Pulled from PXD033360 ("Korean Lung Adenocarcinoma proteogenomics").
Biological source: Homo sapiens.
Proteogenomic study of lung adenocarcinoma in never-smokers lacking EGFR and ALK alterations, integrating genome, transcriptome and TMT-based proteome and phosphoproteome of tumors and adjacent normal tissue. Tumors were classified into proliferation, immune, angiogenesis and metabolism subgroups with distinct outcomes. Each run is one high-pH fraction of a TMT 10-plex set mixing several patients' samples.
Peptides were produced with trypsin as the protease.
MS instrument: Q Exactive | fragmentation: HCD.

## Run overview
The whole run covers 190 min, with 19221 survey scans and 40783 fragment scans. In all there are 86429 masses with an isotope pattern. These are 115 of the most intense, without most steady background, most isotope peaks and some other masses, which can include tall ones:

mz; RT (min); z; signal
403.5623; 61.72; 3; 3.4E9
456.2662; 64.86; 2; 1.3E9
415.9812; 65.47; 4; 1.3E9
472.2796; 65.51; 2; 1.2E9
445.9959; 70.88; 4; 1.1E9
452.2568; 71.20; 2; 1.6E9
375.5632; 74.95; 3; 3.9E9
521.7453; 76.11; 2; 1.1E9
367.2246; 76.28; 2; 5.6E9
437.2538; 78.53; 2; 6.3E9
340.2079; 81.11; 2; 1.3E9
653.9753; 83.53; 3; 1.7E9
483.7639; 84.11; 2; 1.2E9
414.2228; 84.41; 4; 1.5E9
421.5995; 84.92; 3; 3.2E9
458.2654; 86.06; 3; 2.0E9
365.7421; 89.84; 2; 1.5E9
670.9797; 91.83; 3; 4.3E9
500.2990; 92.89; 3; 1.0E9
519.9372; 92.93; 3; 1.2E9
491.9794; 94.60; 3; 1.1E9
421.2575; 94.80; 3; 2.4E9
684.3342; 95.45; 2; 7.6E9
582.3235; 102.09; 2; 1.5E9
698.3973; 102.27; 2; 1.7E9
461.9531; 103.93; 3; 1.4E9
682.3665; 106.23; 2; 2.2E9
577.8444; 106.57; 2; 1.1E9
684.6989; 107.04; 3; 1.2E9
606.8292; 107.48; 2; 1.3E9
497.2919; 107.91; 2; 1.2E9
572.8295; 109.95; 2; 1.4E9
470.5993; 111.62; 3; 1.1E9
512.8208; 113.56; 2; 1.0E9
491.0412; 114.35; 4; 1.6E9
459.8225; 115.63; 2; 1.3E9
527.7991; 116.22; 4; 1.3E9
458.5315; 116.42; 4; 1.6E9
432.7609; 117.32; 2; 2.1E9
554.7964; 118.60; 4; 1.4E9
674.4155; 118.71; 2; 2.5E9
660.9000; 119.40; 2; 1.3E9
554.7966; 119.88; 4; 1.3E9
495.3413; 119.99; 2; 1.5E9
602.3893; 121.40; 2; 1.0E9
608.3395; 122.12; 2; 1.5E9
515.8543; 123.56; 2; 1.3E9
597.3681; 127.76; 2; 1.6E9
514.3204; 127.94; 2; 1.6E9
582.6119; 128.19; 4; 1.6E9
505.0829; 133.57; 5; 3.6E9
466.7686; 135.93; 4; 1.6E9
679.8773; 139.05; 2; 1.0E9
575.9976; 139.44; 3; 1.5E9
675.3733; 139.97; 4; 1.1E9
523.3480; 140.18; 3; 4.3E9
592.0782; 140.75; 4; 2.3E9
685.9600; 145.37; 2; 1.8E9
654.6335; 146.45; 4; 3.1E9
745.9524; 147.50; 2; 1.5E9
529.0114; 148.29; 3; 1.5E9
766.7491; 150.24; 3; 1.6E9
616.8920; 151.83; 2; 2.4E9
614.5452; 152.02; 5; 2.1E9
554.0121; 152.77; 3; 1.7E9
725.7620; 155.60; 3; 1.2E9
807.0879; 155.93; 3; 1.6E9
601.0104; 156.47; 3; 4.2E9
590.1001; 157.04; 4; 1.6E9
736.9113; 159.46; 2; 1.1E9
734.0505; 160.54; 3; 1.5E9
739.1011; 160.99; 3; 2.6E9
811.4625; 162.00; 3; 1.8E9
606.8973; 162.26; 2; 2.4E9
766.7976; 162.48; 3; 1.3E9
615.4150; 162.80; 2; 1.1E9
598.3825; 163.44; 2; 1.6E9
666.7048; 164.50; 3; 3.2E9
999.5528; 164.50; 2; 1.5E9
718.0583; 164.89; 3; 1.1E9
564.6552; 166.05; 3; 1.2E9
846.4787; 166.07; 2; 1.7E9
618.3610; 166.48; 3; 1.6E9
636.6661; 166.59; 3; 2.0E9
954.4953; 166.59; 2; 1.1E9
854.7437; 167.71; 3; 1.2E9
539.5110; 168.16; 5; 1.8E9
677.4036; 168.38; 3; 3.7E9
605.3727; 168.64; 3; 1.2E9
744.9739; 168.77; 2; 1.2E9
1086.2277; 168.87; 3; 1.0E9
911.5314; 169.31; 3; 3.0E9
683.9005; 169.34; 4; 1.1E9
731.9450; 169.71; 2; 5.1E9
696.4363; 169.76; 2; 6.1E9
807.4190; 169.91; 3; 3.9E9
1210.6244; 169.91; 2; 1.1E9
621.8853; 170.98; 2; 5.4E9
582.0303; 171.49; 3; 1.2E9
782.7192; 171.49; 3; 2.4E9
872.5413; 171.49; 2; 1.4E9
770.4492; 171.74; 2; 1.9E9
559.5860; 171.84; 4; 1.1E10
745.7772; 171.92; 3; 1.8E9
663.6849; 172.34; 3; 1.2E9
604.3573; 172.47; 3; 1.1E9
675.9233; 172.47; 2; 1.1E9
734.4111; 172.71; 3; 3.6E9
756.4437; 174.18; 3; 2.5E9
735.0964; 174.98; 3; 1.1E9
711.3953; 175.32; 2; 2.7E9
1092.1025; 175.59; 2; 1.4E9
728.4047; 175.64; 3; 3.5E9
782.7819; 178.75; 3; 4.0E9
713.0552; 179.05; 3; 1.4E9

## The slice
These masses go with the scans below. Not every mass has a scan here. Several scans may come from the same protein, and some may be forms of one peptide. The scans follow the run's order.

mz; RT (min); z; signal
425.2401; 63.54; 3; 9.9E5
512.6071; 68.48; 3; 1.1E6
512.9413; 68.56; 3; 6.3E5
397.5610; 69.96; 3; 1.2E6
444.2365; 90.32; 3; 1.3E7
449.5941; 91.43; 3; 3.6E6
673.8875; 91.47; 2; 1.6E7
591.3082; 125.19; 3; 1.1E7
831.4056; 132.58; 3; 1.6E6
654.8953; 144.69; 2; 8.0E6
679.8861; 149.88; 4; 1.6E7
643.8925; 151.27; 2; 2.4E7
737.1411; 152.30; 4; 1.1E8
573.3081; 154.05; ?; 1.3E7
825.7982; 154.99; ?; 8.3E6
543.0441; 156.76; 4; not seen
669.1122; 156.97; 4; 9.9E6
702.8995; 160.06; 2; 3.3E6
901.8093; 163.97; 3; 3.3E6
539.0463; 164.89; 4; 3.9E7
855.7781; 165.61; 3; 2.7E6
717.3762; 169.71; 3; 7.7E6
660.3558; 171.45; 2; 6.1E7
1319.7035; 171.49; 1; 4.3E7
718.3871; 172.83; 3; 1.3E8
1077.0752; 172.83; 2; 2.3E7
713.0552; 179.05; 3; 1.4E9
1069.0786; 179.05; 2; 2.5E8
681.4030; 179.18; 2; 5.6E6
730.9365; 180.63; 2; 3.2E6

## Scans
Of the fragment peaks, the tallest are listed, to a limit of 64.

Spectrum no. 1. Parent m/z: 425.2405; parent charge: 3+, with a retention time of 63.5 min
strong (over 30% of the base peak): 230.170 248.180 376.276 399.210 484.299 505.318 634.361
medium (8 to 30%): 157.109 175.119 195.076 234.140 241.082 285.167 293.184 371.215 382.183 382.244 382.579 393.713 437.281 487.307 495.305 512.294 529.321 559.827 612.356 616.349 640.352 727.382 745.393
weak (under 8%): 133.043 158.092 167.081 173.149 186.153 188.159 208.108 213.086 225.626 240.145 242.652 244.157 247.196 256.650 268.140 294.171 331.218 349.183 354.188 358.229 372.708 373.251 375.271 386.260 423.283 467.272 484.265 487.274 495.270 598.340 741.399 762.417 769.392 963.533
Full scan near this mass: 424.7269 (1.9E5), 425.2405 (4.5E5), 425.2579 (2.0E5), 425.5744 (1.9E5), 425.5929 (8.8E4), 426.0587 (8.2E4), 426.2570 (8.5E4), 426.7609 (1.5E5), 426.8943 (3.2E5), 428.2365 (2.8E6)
Peptide call: RQNLQEEK[TMT6plex] - 0.99
Protein: FAS-associated factor 2 (FAF2, Q96CS3)
Fragment ions:
399.210: b3
376.276: y1
230.170: cleaved tag
484.299: a4
634.361: y3
505.318: y2
371.215: a3
512.294: b4
487.307: y2-H2O
285.167: b2
382.183: b3-NH3
640.352: b5
745.393: y4-NH3
616.349: y3-H2O
612.356: a5
268.140: b2-NH3
244.157: y2-H2O^2+
741.399: a6
256.650: b4^2+
372.708: y4-H2O^2+
769.392: b6
762.417: y4

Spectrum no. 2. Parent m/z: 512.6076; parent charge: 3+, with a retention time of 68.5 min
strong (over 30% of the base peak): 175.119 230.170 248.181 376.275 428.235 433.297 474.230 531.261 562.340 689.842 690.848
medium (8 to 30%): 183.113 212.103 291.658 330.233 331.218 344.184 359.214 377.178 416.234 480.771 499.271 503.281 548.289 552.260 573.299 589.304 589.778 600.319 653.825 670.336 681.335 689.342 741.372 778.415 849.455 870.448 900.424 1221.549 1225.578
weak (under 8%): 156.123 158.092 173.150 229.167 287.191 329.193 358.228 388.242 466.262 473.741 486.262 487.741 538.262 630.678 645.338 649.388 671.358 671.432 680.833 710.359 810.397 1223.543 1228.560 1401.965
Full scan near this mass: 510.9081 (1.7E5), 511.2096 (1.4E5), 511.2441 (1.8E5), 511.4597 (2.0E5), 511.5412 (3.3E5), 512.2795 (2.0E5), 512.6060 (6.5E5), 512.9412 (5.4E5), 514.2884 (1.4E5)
Peptide call: [TMT6plex]-EGDRASEEGK[TMT6plex] - 0.99
Protein: E3 ubiquitin-protein ligase HUWE1 (HUWE1, Q7Z6Z7)
Fragment ions:
230.170: cleaved tag
433.297: y2
531.261: b3
562.340: y3
376.275: y1
416.234: b2
503.281: y7^2+
589.304: y9^2+
359.214: b1
778.415: y5
331.218: a1
741.372: b5-NH3
344.184: b4^2+
849.455: y6
670.336: b4-NH3
552.260: b8^2+
487.741: b7^2+
388.242: a2

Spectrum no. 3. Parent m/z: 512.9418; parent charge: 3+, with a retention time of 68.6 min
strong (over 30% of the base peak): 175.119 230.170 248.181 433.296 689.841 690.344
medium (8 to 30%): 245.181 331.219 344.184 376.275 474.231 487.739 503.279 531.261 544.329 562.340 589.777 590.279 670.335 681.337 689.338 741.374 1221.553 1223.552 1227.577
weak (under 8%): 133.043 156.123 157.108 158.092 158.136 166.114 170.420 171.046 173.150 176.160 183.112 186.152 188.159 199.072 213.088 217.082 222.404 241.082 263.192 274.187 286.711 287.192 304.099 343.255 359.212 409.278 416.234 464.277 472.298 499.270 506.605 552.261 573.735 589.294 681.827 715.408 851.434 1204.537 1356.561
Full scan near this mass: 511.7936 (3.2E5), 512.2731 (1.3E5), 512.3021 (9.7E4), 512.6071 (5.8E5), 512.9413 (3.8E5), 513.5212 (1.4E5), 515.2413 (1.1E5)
Peptide call: [TMT6plex]-EGDRASEEGK[TMT6plex] isolated at M+1 - 0.99
Protein: E3 ubiquitin-protein ligase HUWE1 (HUWE1, Q7Z6Z7)
Fragment ions:
230.170: cleaved tag
433.296: y2
670.335: b4-NH3
562.340: y3
531.261: b3
376.275: y1
503.279: y7^2+
344.184: b4^2+
741.374: b5-NH3
544.329: y3-H2O
487.739: b7^2+
331.219: a1
416.234: b2
506.605: precursor-H2O^3+
552.261: b8^2+
359.212: b1

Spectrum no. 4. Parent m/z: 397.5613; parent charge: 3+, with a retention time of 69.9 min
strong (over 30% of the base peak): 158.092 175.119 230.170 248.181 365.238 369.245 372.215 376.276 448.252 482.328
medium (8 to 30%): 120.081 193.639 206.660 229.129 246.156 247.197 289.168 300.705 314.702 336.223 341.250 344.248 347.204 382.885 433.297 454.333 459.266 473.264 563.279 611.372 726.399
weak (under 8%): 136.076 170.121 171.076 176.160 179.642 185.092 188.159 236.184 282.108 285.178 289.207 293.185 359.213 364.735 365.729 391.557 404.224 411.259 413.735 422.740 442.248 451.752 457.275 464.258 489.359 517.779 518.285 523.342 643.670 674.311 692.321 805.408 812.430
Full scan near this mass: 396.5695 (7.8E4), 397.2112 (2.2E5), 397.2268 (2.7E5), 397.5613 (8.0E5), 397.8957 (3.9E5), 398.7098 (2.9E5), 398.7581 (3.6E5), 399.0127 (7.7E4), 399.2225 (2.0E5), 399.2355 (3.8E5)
Peptide call: [TMT6plex]-RLEDTTAR - 0.99
Protein: Protein AF-10 (MLLT10, P55197)
Fragment ions:
175.119: y1
230.170: cleaved tag
372.215: b4^2+
448.252: y4
482.328: b2-NH3
158.092: y1-NH3
347.204: y3
314.702: b3^2+
246.156: y2
193.639: b1^2+
563.279: y5
229.129: y2-NH3
473.264: b6^2+
726.399: b4-NH3
611.372: b3-NH3
692.321: y6
464.258: b6-H2O^2+
391.557: precursor-H2O^3+
422.740: b5^2+
674.311: y6-H2O
805.408: y7
413.735: b5-H2O^2+

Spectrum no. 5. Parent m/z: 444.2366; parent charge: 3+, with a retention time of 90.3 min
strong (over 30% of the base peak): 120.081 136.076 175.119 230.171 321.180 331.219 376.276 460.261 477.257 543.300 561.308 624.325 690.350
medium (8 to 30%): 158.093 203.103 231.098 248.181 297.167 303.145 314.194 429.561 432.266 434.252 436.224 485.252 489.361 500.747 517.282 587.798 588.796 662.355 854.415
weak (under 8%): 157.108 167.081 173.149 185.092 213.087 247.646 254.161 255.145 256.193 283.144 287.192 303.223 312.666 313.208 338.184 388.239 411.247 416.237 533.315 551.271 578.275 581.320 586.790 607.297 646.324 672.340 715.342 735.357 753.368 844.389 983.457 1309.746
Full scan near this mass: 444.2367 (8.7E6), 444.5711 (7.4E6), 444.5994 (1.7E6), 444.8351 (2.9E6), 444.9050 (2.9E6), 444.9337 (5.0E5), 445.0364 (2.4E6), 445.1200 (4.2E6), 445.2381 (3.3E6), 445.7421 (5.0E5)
Peptide call: [TMT6plex]-TETEFYRR - 0.99
Protein: Beta-mannosidase (MANBA, O00462)
Fragment ions:
175.119: y1
460.261: b2
120.081: immonium F
230.171: cleaved tag
331.219: b1
477.257: y3-NH3
624.325: y4-NH3
321.180: y4^2+
690.350: b4
561.308: b3
543.300: b3-H2O
136.076: immonium Y
436.224: y6^2+
314.194: y2-NH3
432.266: a2
662.355: a4
854.415: y6-NH3
500.747: y7^2+
158.093: y1-NH3
231.098: internal ET
203.103: internal ET-CO
983.457: y7-NH3
157.108: y1-H2O
313.208: y2-H2O
533.315: a3
672.340: b4-H2O
303.223: a1
213.087: internal ET-H2O
753.368: y5-NH3
247.646: y3^2+
312.666: y4-NH3^2+

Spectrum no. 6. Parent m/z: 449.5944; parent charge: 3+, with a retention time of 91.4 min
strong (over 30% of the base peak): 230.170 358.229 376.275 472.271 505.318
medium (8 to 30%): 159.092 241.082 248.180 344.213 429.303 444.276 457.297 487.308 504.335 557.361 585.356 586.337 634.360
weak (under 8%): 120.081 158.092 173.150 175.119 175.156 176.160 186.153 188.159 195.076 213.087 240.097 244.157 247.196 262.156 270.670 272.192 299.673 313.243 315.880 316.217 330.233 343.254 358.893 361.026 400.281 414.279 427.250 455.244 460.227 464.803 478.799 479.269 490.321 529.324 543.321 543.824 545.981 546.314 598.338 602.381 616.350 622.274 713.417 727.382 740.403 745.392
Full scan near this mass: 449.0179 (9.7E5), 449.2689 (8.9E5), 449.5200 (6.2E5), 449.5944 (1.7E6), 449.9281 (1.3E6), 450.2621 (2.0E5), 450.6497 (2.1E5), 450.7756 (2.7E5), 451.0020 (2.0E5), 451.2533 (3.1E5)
Compared with scan 1, the neutral mass is about 73.06 Da heavier. Shared peaks include scan 1's y1, y2 and y3. Shifted by that mass: that scan's b2 to 358.229 (b1 here), b3 to 472.271 (b2 here), b4 to 585.356 (b3 here), b5 to 713.417 (b4 here).
Peptide call: [TMT6plex]-QNLQEEK[TMT6plex] - 0.99
Protein: FAS-associated factor 2 (FAF2, Q96CS3)
Fragment ions:
472.271: b2
230.170: cleaved tag
376.275: y1
358.229: b1
505.318: y2
634.360: y3
487.308: y2-H2O
585.356: b3
444.276: a2
557.361: a3
745.392: y4-NH3
330.233: a1
616.350: y3-H2O
455.244: b2-NH3
244.157: y2-H2O^2+
713.417: b4

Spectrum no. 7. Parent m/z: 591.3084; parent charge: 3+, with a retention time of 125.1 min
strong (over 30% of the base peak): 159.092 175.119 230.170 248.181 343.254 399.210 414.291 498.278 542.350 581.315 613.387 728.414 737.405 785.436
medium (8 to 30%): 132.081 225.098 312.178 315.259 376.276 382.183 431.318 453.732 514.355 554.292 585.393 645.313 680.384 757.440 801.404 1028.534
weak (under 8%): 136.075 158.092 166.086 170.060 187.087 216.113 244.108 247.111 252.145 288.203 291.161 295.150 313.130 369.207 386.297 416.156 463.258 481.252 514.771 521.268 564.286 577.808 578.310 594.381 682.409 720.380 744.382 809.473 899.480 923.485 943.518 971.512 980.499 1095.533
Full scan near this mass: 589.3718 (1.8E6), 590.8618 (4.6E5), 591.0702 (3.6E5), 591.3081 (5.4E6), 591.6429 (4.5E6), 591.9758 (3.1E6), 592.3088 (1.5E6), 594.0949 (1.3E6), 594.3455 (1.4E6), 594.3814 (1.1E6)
Peptide call: [TMT6plex]-LAQAN[Deamidated]GWGVM[Oxidation]VSHR - 0.99
Protein: Alpha-enolase (ENO1, P06733)
Fragment ions:
159.092: immonium W
542.350: b3
737.405: y7-CH4SO
414.291: b2
581.315: y5-CH4SO
785.436: b6
230.170: cleaved tag
175.119: y1
613.387: b4
343.254: b1
498.278: y4
728.414: b5
399.210: y3
801.404: y7
645.313: y5
680.384: y6-CH4SO
315.259: a1
1028.534: b8
514.355: a3
312.178: y2
757.440: a6
585.393: a4
382.183: y3-NH3
225.098: internal SH
244.108: internal GW
923.485: y8-CH4SO
386.297: a2
295.150: y2-NH3
1095.533: y10-CH4SO
744.382: y6
158.092: y1-NH3
216.113: internal GW-CO
481.252: y4-NH3
943.518: a7
971.512: b7
247.111: internal VM[Oxidation]
416.156: internal N[Deamidated]GWG

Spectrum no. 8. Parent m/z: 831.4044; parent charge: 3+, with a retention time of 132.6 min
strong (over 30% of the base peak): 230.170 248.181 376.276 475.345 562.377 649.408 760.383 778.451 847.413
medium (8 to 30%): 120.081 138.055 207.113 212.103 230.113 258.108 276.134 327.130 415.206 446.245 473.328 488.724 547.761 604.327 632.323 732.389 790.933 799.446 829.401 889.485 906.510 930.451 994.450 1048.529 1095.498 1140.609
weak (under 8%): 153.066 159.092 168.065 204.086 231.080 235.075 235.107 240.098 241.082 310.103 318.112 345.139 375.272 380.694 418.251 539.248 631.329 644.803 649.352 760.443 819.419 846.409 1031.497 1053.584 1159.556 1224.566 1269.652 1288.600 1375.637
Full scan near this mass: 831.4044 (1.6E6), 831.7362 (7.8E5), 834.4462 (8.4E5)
Peptide call: [TMT6plex]-SEWQSM[Oxidation]TQESFQESSVK[TMT6plex] - 0.99
Protein: SUN domain-containing protein 2 (SUN2, Q9UH99)
Fragment ions:
376.276: y1
760.383: b4
649.408: y4
230.170: cleaved tag
778.451: y5
475.345: y2
847.413: b5
562.377: y3
446.245: b2
632.323: b3
120.081: immonium F
994.450: b6
906.510: y6
930.451: b6-CH4SO
889.485: y6-NH3
829.401: b5-H2O
230.113: internal TQ
732.389: a4
1140.609: y8
258.108: internal QE
276.134: internal FQ
327.130: internal QES-H2O
604.327: a3
212.103: internal TQ-H2O
207.113: internal SF-CO
1095.498: b7
1269.652: y9
1159.556: b8-CH4SO
240.098: internal QE-H2O
1288.600: b9-CH4SO
760.443: y5-H2O
235.075: internal SM[Oxidation]
159.092: immonium W
1031.497: b7-CH4SO
1053.584: y7
819.419: a5
418.251: a2
235.107: internal SF
345.139: internal QES
1375.637: b10-CH4SO

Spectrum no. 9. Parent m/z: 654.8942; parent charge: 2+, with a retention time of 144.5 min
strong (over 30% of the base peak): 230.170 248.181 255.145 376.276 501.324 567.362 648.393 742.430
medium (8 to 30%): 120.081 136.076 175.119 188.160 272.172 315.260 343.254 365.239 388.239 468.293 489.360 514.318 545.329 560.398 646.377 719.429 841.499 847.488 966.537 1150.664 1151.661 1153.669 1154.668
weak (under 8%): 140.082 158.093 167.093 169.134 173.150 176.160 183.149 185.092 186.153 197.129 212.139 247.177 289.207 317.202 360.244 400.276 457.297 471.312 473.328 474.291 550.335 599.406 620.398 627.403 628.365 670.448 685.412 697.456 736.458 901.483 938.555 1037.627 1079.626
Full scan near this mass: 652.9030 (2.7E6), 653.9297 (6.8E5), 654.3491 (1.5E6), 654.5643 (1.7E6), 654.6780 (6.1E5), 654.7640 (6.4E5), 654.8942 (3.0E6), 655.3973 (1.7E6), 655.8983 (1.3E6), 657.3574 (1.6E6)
Peptide call: [TMT6plex]-IGGGIDVPVPR - 0.99
Protein: Far upstream element-binding protein 2 (KHSRP, Q92945)
Fragment ions:
567.362: y5
230.170: cleaved tag
742.430: b6
255.145: y2-NH3
841.499: b7
966.537: y10
272.172: y2
343.254: b1
175.119: y1
315.260: a1
468.293: y4
646.377: precursor-NH3^2+
514.318: b4
627.403: b5
158.093: y1-NH3
400.276: b2
599.406: a5
1037.627: b9
938.555: b8
457.297: b3
550.335: y5-NH3

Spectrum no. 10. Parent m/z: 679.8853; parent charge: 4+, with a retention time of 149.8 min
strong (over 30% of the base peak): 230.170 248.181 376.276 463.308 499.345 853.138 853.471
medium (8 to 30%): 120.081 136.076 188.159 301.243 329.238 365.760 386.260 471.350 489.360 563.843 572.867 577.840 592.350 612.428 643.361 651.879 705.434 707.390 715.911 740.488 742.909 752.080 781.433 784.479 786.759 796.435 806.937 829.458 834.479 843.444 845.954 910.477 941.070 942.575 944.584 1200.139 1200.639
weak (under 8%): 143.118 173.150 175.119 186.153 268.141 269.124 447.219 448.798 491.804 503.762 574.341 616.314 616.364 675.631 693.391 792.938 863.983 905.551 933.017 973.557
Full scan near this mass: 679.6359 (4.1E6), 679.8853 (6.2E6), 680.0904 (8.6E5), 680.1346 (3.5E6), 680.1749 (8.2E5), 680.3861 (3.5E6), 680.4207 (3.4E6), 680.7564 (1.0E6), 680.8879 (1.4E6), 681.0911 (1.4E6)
Peptide call: [TMT6plex]-VGLLQREEMQAQLRELESK[TMT6plex] isolated at M+1 - 0.99
Protein: SUN domain-containing protein 2 (SUN2, Q9UH99)
Fragment ions:
230.170: cleaved tag
499.345: b3
376.276: y1
463.308: y2
612.428: b4
707.390: b10^2+
592.350: y3
781.433: y11^2+
806.937: b12^2+
705.434: y4
577.840: b8^2+
834.479: y5
386.260: b2
910.477: y13^2+
651.879: y9^2+
796.435: y18^3+
742.909: b11^2+
329.238: b1
845.954: y12^2+
643.361: b9^2+
715.911: y10^2+
740.488: b5
301.243: a1
471.350: a3
448.798: b6^2+
616.364: y8^2+
574.341: y3-H2O
933.017: b14-NH3^2+
973.557: y6-NH3

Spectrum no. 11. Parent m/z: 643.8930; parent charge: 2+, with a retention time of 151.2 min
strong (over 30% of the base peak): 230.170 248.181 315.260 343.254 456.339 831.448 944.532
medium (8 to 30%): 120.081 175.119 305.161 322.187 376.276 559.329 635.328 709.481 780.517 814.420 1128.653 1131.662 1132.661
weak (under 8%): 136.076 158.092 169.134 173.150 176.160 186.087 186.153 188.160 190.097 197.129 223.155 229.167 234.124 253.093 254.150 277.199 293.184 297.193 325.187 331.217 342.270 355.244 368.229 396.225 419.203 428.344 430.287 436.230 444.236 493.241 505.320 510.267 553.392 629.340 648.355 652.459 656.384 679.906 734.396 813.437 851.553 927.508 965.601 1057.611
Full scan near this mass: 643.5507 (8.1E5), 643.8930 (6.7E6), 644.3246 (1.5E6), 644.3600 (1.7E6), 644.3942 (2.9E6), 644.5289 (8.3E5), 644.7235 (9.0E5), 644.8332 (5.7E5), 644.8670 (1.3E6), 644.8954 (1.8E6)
Peptide call: [TMT6plex]-ILPVGAANFR - 0.99
Protein: Alpha-enolase (ENO1, P06733)
Fragment ions:
230.170: cleaved tag
343.254: b1
831.448: y8
315.260: a1
456.339: b2
944.532: y9
175.119: y1
322.187: y2
709.481: b5
120.081: immonium F
780.517: b6
814.420: y8-NH3
635.328: y6
305.161: y2-NH3
158.092: y1-NH3
419.203: y3-NH3
169.134: internal PV-CO
428.344: a2
254.150: internal PVG
325.187: internal PVGA
396.225: internal PVGAA
197.129: internal PV
734.396: y7
965.601: b8
652.459: b4
851.553: b7
553.392: b3
436.230: y3
186.087: internal AN
510.267: internal PVGAAN
927.508: y9-NH3

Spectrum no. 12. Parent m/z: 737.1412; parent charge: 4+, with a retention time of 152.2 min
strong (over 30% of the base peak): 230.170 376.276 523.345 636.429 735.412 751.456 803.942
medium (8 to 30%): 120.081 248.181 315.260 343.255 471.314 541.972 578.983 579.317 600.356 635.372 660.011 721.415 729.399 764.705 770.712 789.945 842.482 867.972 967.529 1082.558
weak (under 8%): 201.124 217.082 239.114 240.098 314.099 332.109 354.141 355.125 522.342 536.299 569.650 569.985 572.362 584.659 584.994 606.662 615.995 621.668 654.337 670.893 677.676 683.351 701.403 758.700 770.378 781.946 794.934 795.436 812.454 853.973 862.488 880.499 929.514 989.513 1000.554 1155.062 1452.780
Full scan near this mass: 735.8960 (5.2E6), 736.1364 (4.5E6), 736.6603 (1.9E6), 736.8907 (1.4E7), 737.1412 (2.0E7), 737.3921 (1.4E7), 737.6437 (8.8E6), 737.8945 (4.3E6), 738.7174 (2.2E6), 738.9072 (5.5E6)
Peptide call: [TMT6plex]-IQEELSALRAEHQQDSEDLFK[TMT6plex] isolated at M+1 - 0.99
Protein: SUN domain-containing protein 2 (SUN2, Q9UH99)
Fragment ions:
523.345: y2
376.276: y1
803.942: b12^2+
735.412: b11^2+
230.170: cleaved tag
636.429: y3
751.456: y4
729.399: b4
600.356: b3
343.255: b1
579.317: b13^3+ iso1
867.972: b13^2+
471.314: b2
660.011: b15^3+
578.983: b13^3+
967.529: y6
1082.558: y7
770.712: b18^3+ iso1
635.372: b9^2+
842.482: b5
120.081: immonium F
315.260: a1
880.499: y5
1155.062: b18^2+
621.668: b14^3+
770.378: b18^3+
989.513: b15^2+
332.109: internal DSE
701.403: a4
536.299: b12^3+
929.514: b6
314.099: internal DSE-H2O
201.124: internal LS
572.362: a3
1000.554: b7
862.488: y5-H2O
795.436: b12-NH3^2+
670.893: b10^2+
217.082: internal SE
794.934: b12-H2O^2+
1452.780: b11-NH3

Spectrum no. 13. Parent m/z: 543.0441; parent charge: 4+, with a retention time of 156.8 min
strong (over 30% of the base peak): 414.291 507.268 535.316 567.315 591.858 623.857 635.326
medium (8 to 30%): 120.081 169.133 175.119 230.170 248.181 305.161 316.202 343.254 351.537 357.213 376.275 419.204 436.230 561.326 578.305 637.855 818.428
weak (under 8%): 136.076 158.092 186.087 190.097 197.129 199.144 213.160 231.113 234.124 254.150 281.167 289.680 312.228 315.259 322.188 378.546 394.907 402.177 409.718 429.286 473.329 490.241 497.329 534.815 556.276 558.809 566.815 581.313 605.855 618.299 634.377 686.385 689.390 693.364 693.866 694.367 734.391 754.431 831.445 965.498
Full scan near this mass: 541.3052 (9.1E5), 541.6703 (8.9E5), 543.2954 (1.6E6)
Relative to scan 11, this peptide measures about 882.38 Da heavier. The peaks in common include that scan's b1, y1, y2, y3, y6, y7 and y8.
Peptide call: [TMT6plex]-LAM[Oxidation]QEFM[Oxidation]ILPVGAANFR - 0.90
Protein: Alpha-enolase (ENO1, P06733)
Fragment ions:
635.326: y6
507.268: y4
414.291: b2
436.230: y3
230.170: cleaved tag
175.119: y1
120.081: immonium F
343.254: b1
578.305: y5
305.161: y2-NH3
419.204: y3-NH3
561.326: b3
818.428: b5
322.188: y2
754.431: b5-CH4SO
734.391: y7
158.092: y1-NH3
831.445: y8
315.259: a1
618.299: y6-NH3
965.498: b6
254.150: internal PVG
497.329: b3-CH4SO
689.390: b4
490.241: y4-NH3

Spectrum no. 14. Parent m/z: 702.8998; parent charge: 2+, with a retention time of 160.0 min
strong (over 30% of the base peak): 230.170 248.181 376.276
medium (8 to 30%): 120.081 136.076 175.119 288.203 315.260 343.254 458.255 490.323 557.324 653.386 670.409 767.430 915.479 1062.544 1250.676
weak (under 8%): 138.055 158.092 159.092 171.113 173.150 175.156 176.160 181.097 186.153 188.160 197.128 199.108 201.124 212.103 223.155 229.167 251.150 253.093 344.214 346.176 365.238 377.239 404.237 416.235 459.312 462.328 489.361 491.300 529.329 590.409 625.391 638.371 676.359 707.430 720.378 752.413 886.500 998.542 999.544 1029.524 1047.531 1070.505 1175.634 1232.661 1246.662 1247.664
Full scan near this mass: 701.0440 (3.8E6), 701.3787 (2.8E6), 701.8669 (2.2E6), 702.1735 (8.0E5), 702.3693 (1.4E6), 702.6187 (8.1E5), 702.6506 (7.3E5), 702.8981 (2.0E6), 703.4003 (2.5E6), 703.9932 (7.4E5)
Peptide call: [TMT6plex]-LFYNFDK[TMT6plex] - 0.99
Protein: DNA mismatch repair protein Msh6 (MSH6, P52701)
Fragment ions:
230.170: cleaved tag
376.276: y1
343.254: b1
120.081: immonium F
315.260: a1
490.323: b2
1062.544: y6
767.430: b4
653.386: b3
136.076: immonium Y
915.479: y5
1029.524: b6
638.371: y3
752.413: y4
491.300: y2
462.328: a2
625.391: a3

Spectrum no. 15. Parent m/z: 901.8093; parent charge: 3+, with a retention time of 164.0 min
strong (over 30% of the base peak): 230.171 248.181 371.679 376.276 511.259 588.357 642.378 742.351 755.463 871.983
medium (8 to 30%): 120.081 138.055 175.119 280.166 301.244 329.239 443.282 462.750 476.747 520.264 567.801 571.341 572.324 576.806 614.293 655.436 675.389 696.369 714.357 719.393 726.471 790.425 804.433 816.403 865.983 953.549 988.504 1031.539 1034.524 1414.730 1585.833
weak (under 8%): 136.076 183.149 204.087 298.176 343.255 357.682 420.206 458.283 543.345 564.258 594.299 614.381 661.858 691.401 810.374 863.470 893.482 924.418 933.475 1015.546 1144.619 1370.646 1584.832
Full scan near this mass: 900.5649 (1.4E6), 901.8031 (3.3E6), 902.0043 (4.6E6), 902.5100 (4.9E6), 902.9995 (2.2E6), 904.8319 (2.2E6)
Peptide call: [TMT6plex]-C[Carbamidomethyl]SHQPISLLGSFLTEESPDK[TMT6plex] - 0.99
Protein: Rho guanine nucleotide exchange factor 5 (ARHGEF5, Q12774) (or a close relative)
Fragment ions:
230.171: cleaved tag
742.351: b4
376.276: y1
371.679: b4^2+
511.259: b7-H2O^2+
588.357: y3
614.293: b3
476.747: b6^2+
567.801: b8-H2O^2+
675.389: y4
520.264: b7^2+
696.369: b11-H2O^2+
120.081: immonium F
1034.524: y7
714.357: a4
576.806: b8^2+
280.166: internal PIS-H2O
804.433: y5
933.475: y6
298.176: internal PIS
420.206: b5^2+
661.858: b10^2+

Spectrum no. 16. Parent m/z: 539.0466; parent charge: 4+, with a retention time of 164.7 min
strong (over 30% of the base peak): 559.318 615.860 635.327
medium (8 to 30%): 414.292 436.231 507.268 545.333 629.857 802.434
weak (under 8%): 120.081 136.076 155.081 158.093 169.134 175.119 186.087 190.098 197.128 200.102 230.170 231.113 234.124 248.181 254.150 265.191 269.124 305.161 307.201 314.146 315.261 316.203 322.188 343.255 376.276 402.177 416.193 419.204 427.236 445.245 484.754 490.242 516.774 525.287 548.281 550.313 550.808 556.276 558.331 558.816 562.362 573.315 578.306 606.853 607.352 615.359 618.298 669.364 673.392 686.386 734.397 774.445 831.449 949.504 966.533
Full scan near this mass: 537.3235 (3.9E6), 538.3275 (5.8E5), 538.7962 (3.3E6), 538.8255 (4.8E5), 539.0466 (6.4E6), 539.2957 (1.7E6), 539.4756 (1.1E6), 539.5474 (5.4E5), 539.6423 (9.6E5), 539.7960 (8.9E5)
Compared with scan 13, this peptide measures about 15.99 Da lighter. Recurring here: scan 13's y1, y2, y3, y4, y5, y6, y7 and y8. Shifted by that mass: that scan's b3 to 545.333, b4 to 673.392, b5 to 802.434, b6 to 949.504.
Peptide call: [TMT6plex]-LAMQEFM[Oxidation]ILPVGAANFR - 0.90
Protein: Alpha-enolase (ENO1, P06733)
Fragment ions:
635.327: y6
507.268: y4
414.292: b2
802.434: b5
436.231: y3
545.333: b3
175.119: y1
120.081: immonium F
343.255: b1
230.170: cleaved tag
673.392: b4
419.204: y3-NH3
305.161: y2-NH3
578.306: y5
322.188: y2
949.504: b6
158.093: y1-NH3
734.397: y7
618.298: y6-NH3
254.150: internal PVG
490.242: y4-NH3
315.261: a1
831.449: y8
200.102: internal GAA
314.146: internal GAAN
774.445: a5

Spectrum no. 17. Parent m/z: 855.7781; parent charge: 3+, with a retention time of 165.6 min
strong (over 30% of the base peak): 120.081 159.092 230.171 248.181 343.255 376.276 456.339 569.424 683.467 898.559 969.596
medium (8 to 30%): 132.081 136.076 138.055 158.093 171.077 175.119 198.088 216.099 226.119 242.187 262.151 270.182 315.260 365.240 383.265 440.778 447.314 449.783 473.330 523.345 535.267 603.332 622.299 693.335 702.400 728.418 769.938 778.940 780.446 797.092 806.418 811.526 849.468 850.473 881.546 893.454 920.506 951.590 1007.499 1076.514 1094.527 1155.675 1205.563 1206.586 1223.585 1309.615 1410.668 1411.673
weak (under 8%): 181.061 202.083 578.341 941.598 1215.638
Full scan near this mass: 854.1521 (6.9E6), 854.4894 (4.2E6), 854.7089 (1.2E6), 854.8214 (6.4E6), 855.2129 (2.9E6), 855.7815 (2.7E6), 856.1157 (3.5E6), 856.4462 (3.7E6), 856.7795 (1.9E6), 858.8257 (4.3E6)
Peptide call: [TMT6plex]-LILNQSAWTSQSNSLASC[Carbamidomethyl]LSR - 0.99
Protein: Ubiquitin carboxyl-terminal hydrolase 38 (USP38, Q8NB14)
Fragment ions:
230.171: cleaved tag
159.092: immonium W
456.339: b2
969.596: b7
569.424: b3
683.467: b4
898.559: b6
343.255: b1
1094.527: y10
693.335: y6
175.119: y1
622.299: y5
811.526: b5
1309.615: y12
315.260: a1
893.454: y8
216.099: internal QS
1007.499: y9
951.590: b7-H2O
1411.673: y13 iso1
806.418: y7
262.151: y2
535.267: y4
158.093: y1-NH3
1205.563: y11-NH3
1410.668: y13
198.088: internal QS-H2O
1155.675: b8
1076.514: y10-H2O
202.083: internal SN
941.598: a7

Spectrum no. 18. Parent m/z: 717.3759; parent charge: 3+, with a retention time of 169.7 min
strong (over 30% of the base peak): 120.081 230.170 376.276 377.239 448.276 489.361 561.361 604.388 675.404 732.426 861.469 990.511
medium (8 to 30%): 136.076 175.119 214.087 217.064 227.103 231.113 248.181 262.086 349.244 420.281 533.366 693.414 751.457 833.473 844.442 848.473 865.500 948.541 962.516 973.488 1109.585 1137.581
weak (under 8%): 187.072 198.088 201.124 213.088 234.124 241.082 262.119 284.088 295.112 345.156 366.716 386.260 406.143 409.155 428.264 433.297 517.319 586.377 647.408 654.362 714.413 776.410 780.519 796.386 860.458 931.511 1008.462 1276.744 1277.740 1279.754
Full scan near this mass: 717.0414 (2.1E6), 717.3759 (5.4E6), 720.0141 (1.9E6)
Peptide call: [TMT6plex]-FALNGEEFM[Oxidation]NFDLK[TMT6plex] isolated at M+1 - 0.99
Protein: IgG receptor FcRn large subunit p51 (FCGRT, P55899)
Fragment ions:
489.361: y2
376.276: y1
230.170: cleaved tag
120.081: immonium F
990.511: b7
448.276: b2
604.388: y3
561.361: b3
861.469: b6
675.404: b4
732.426: b5
377.239: b1
751.457: y4
833.473: a6
865.500: y5
962.516: a7
1137.581: b8
420.281: a2
349.244: a1
262.086: internal M[Oxidation]N
533.366: a3
844.442: b6-NH3
973.488: b7-NH3
848.473: y5-NH3
1109.585: a8
948.541: y6-CH4SO
187.072: internal GE
262.119: internal NF
647.408: a4
409.155: internal FM[Oxidation]N
234.124: internal NF-CO
295.112: internal FM[Oxidation]
714.413: b5-H2O
586.377: y3-H2O

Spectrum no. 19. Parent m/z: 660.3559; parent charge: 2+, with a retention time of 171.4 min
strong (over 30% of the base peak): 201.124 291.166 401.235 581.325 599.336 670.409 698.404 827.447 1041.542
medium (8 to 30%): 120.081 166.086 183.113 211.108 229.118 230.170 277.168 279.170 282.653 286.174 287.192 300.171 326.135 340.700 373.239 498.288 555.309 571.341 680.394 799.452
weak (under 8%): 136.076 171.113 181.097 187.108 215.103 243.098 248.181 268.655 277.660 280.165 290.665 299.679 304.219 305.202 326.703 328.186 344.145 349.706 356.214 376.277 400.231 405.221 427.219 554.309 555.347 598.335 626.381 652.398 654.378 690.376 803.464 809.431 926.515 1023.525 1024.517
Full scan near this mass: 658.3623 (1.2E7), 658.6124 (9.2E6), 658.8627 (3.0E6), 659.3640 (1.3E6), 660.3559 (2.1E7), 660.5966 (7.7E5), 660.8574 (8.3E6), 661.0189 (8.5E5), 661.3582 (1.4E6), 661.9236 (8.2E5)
Peptide call: [TMT6plex]-GNPTVEVDLF - 0.99
Protein: Alpha-enolase (ENO1, P06733)
Fragment ions:
401.235: b2
599.336: b4
827.447: b6
698.404: b5
581.325: b4-H2O
1041.542: b8
201.124: internal TV
670.409: a5
229.118: internal VE
373.239: a2
571.341: a4
183.113: internal TV-H2O
326.135: internal EVD-H2O
211.108: internal VE-H2O
120.081: immonium F
230.170: cleaved tag
799.452: a6
166.086: y1
287.192: b1
680.394: b5-H2O
279.170: y2
498.288: b3
344.145: internal EVD
215.103: internal VD
926.515: b7
1024.517: b8-NH3
427.219: internal PTVE
187.108: internal VD-CO
1023.525: b8-H2O
809.431: b6-H2O
328.186: internal VEV

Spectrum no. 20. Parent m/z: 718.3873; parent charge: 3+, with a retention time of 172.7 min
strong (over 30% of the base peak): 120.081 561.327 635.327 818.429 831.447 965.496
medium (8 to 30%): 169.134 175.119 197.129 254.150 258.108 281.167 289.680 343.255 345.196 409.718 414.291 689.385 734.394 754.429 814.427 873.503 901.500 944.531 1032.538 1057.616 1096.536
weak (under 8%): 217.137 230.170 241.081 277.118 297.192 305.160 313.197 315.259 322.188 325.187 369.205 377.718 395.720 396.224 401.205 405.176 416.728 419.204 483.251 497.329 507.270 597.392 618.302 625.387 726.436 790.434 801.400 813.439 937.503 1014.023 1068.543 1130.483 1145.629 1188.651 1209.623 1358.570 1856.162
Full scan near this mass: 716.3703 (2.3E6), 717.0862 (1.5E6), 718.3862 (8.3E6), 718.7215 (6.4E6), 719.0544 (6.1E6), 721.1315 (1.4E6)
Same neutral mass as scan 16, in a different charge state, but 8 min later. A modification may sit on another residue here, which would move the fragments between the two sites. Recurring here: scan 16's b1, b2, y1, y2, y4, y6, y7 and y8.
Peptide call: [TMT6plex]-LAM[Oxidation]QEFMILPVGAANFR - 0.99
Protein: Alpha-enolase (ENO1, P06733)
Fragment ions:
831.447: y8
818.429: b5
965.496: b6
635.327: y6
561.327: b3
120.081: immonium F
1096.536: b7
169.134: internal PV-CO
414.291: b2
901.500: b6-CH4SO
689.385: b4
1032.538: b7-CH4SO
754.429: b5-CH4SO
734.394: y7
944.531: y9
258.108: internal QE
254.150: internal PVG
343.255: b1
197.129: internal PV
814.427: y8-NH3
175.119: y1
1057.616: y10
325.187: internal PVGA
497.329: b3-CH4SO
625.387: b4-CH4SO
305.160: y2-NH3
937.503: a6
230.170: cleaved tag
396.224: internal PVGAA
790.434: a5
1209.623: b8
1188.651: y11
507.270: y4
1068.543: a7
1145.629: b8-CH4SO
322.188: y2
618.302: y6-NH3
405.176: internal QEF
801.400: b5-NH3
419.204: y3-NH3
315.259: a1
277.118: internal EF

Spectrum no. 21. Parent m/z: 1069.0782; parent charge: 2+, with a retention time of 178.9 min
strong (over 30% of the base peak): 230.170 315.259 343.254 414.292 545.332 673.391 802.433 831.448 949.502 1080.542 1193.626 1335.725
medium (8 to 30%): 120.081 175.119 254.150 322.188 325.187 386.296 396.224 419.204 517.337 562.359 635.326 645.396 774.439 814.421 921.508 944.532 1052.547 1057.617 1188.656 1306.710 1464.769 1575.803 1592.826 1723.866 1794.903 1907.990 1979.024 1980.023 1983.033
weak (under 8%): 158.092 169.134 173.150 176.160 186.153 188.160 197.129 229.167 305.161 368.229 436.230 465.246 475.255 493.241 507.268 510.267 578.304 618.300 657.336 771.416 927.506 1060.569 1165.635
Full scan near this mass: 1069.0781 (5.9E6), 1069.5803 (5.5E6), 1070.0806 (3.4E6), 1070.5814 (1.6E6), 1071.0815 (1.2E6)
Relative to scan 20, the neutral mass is about 16.00 Da lighter. Recurring here: scan 20's y1, y2, y4, y6, y8, y9, y10 and y11. Moved by the same mass: that scan's b3 to 545.332, b4 to 673.391, b5 to 802.433, b6 to 949.502, b7 to 1080.542.
Peptide call: [TMT6plex]-LAMQEFMILPVGAANFR - 0.99
Protein: Alpha-enolase (ENO1, P06733)
Fragment ions:
230.170: cleaved tag
414.292: b2
343.254: b1
1080.542: b7
831.448: y8
802.433: b5
949.502: b6
315.259: a1
545.332: b3
673.391: b4
1193.626: b8
1335.725: y12
944.532: y9
1794.903: y16
1188.656: y11
1464.769: y13
1057.617: y10
1723.866: y15
175.119: y1
1306.710: b9
1592.826: y14
814.421: y8-NH3
386.296: a2
774.439: a5
921.508: a6
635.326: y6
645.396: a4
419.204: y3-NH3
325.187: internal PVGA
517.337: a3
254.150: internal PVG
1575.803: y14-NH3
120.081: immonium F
322.188: y2
1052.547: a7
396.224: internal PVGAA
305.161: y2-NH3
169.134: internal PV-CO
1060.569: precursor-NH3^2+
507.268: y4
158.092: y1-NH3
927.506: y9-NH3
618.300: y6-NH3
510.267: internal PVGAAN
1165.635: a8
436.230: y3
578.304: y5
197.129: internal PV

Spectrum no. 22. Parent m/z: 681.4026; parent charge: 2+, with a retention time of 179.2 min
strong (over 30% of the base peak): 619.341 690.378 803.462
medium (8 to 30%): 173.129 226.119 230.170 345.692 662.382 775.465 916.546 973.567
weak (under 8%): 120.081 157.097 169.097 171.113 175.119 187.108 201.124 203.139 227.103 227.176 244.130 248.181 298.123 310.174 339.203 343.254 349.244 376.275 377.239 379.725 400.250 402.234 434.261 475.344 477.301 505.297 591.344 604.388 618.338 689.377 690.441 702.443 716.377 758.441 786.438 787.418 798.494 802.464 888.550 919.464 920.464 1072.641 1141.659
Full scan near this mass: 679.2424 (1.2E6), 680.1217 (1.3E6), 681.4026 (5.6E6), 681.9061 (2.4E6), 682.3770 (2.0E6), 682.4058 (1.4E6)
Peptide call: [TMT6plex]-FGANAILGVSLA - 0.99
Protein: Alpha-enolase (ENO1, P06733) (or a close relative)
Fragment ions:
690.378: b5
803.462: b6
619.341: b4
973.567: b8
173.129: internal SL-CO
662.382: a5
230.170: cleaved tag
916.546: b7
775.465: a6
226.119: internal GVS-H2O
120.081: immonium F
201.124: internal SL
505.297: b3
1141.659: b10-H2O
434.261: b2
377.239: b1
244.130: internal GVS
591.344: a4
171.113: internal LG
203.139: y2
888.550: a7
349.244: a1
157.097: internal GV
477.301: a3
786.438: b6-NH3
227.176: internal IL
169.097: internal VS-H2O
1072.641: b9
187.108: internal VS

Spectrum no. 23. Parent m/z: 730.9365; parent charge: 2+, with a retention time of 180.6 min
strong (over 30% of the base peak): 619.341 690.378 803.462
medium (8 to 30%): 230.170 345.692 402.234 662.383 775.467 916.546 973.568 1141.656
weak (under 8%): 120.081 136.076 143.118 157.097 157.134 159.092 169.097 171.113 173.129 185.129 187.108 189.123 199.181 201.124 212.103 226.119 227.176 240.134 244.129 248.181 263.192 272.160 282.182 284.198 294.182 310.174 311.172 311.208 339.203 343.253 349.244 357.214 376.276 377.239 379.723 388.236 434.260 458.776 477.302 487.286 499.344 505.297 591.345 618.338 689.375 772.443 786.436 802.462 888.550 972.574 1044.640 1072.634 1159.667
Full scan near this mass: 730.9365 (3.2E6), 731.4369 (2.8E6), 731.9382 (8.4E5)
Against scan 22, the neutral mass is about 99.07 Da heavier. Recurring here: that scan's b2, b3, b4, b5, b6, b7, b8 and b9.
Peptide call: [TMT6plex]-FGANAILGVSLAV - 0.99
Protein: Alpha-enolase (ENO1, P06733) (or a close relative)
Fragment ions:
690.378: b5
803.462: b6
619.341: b4
973.568: b8
916.546: b7
662.383: a5
775.467: a6
1141.656: b10-H2O
230.170: cleaved tag
173.129: internal SL-CO
505.297: b3
226.119: internal GVS-H2O
201.124: internal SL
189.123: y2
244.129: internal GVS
171.113: y2-H2O
377.239: b1
120.081: immonium F
434.260: b2
185.129: internal AI
157.134: internal AI-CO
187.108: internal VS
1072.634: b9
591.345: a4
487.286: b3-H2O
786.436: b6-NH3
284.198: y3-H2O
477.302: a3
157.097: internal GV
272.160: internal SLA
169.097: internal VS-H2O
349.244: a1
357.214: internal LGVS
1044.640: a9
227.176: internal IL
1159.667: b10
199.181: internal IL-CO
888.550: a7

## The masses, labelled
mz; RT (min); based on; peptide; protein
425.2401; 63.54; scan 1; RQNLQEEK[TMT6plex]; FAF2
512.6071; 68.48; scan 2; [TMT6plex]-EGDRASEEGK[TMT6plex]; HUWE1
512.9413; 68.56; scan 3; [TMT6plex]-EGDRASEEGK[TMT6plex] isolated at M+1; HUWE1
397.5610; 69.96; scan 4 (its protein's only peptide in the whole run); [TMT6plex]-RLEDTTAR; MLLT10 (rests on one peptide)
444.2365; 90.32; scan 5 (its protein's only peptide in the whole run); [TMT6plex]-TETEFYRR; MANBA (rests on one peptide)
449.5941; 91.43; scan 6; [TMT6plex]-QNLQEEK[TMT6plex]; FAF2
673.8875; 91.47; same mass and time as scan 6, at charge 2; [TMT6plex]-QNLQEEK[TMT6plex]; FAF2
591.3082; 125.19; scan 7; [TMT6plex]-LAQAN[Deamidated]GWGVM[Oxidation]VSHR; ENO1
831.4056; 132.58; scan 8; [TMT6plex]-SEWQSM[Oxidation]TQESFQESSVK[TMT6plex]; SUN2
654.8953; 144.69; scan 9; [TMT6plex]-IGGGIDVPVPR; KHSRP
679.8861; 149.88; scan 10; [TMT6plex]-VGLLQREEMQAQLRELESK[TMT6plex] isolated at M+1; SUN2
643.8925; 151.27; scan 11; [TMT6plex]-ILPVGAANFR; ENO1
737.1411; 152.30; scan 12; [TMT6plex]-IQEELSALRAEHQQDSEDLFK[TMT6plex] isolated at M+1; SUN2
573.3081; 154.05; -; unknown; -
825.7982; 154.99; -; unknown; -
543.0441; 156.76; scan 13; [TMT6plex]-LAM[Oxidation]QEFM[Oxidation]ILPVGAANFR; ENO1
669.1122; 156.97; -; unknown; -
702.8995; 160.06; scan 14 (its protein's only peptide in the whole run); [TMT6plex]-LFYNFDK[TMT6plex]; MSH6 (rests on one peptide)
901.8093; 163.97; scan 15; [TMT6plex]-C[Carbamidomethyl]SHQPISLLGSFLTEESPDK[TMT6plex]; ARHGEF5 (or a close relative)
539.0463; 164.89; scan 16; [TMT6plex]-LAMQEFM[Oxidation]ILPVGAANFR; ENO1
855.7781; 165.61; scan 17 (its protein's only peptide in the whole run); [TMT6plex]-LILNQSAWTSQSNSLASC[Carbamidomethyl]LSR; USP38 (rests on one peptide)
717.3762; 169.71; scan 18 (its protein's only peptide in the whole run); [TMT6plex]-FALNGEEFM[Oxidation]NFDLK[TMT6plex] isolated at M+1; FCGRT (rests on one peptide)
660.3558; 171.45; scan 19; [TMT6plex]-GNPTVEVDLF; ENO1
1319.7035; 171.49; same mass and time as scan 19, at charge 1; [TMT6plex]-GNPTVEVDLF; ENO1
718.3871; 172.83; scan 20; [TMT6plex]-LAM[Oxidation]QEFMILPVGAANFR; ENO1
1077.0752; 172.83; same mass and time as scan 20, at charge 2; [TMT6plex]-LAM[Oxidation]QEFMILPVGAANFR; ENO1
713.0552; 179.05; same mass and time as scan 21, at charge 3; [TMT6plex]-LAMQEFMILPVGAANFR; ENO1
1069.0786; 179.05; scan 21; [TMT6plex]-LAMQEFMILPVGAANFR; ENO1
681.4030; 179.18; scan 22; [TMT6plex]-FGANAILGVSLA; ENO1 (or a close relative)
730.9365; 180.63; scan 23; [TMT6plex]-FGANAILGVSLAV; ENO1 (or a close relative)

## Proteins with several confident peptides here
- Scans 1 and 6: 2 peptides of FAS-associated factor 2 (FAF2, Q96CS3). These scans cover residues 336-343 of its 445 residues.
- Scans 7, 11, 13, 16, 19, 20, 21, 22 and 23: 6 peptides of Alpha-enolase (ENO1, P06733). These scans cover residues 16-25, 106-118, 163-179 and 359-372 of its 434 residues. 2 of the peptides could also come from a close relative.
- Scans 8, 10 and 12: 3 peptides of SUN domain-containing protein 2 (SUN2, Q9UH99). These scans cover residues 355-375, 393-409 and 473-491 of its 717 residues.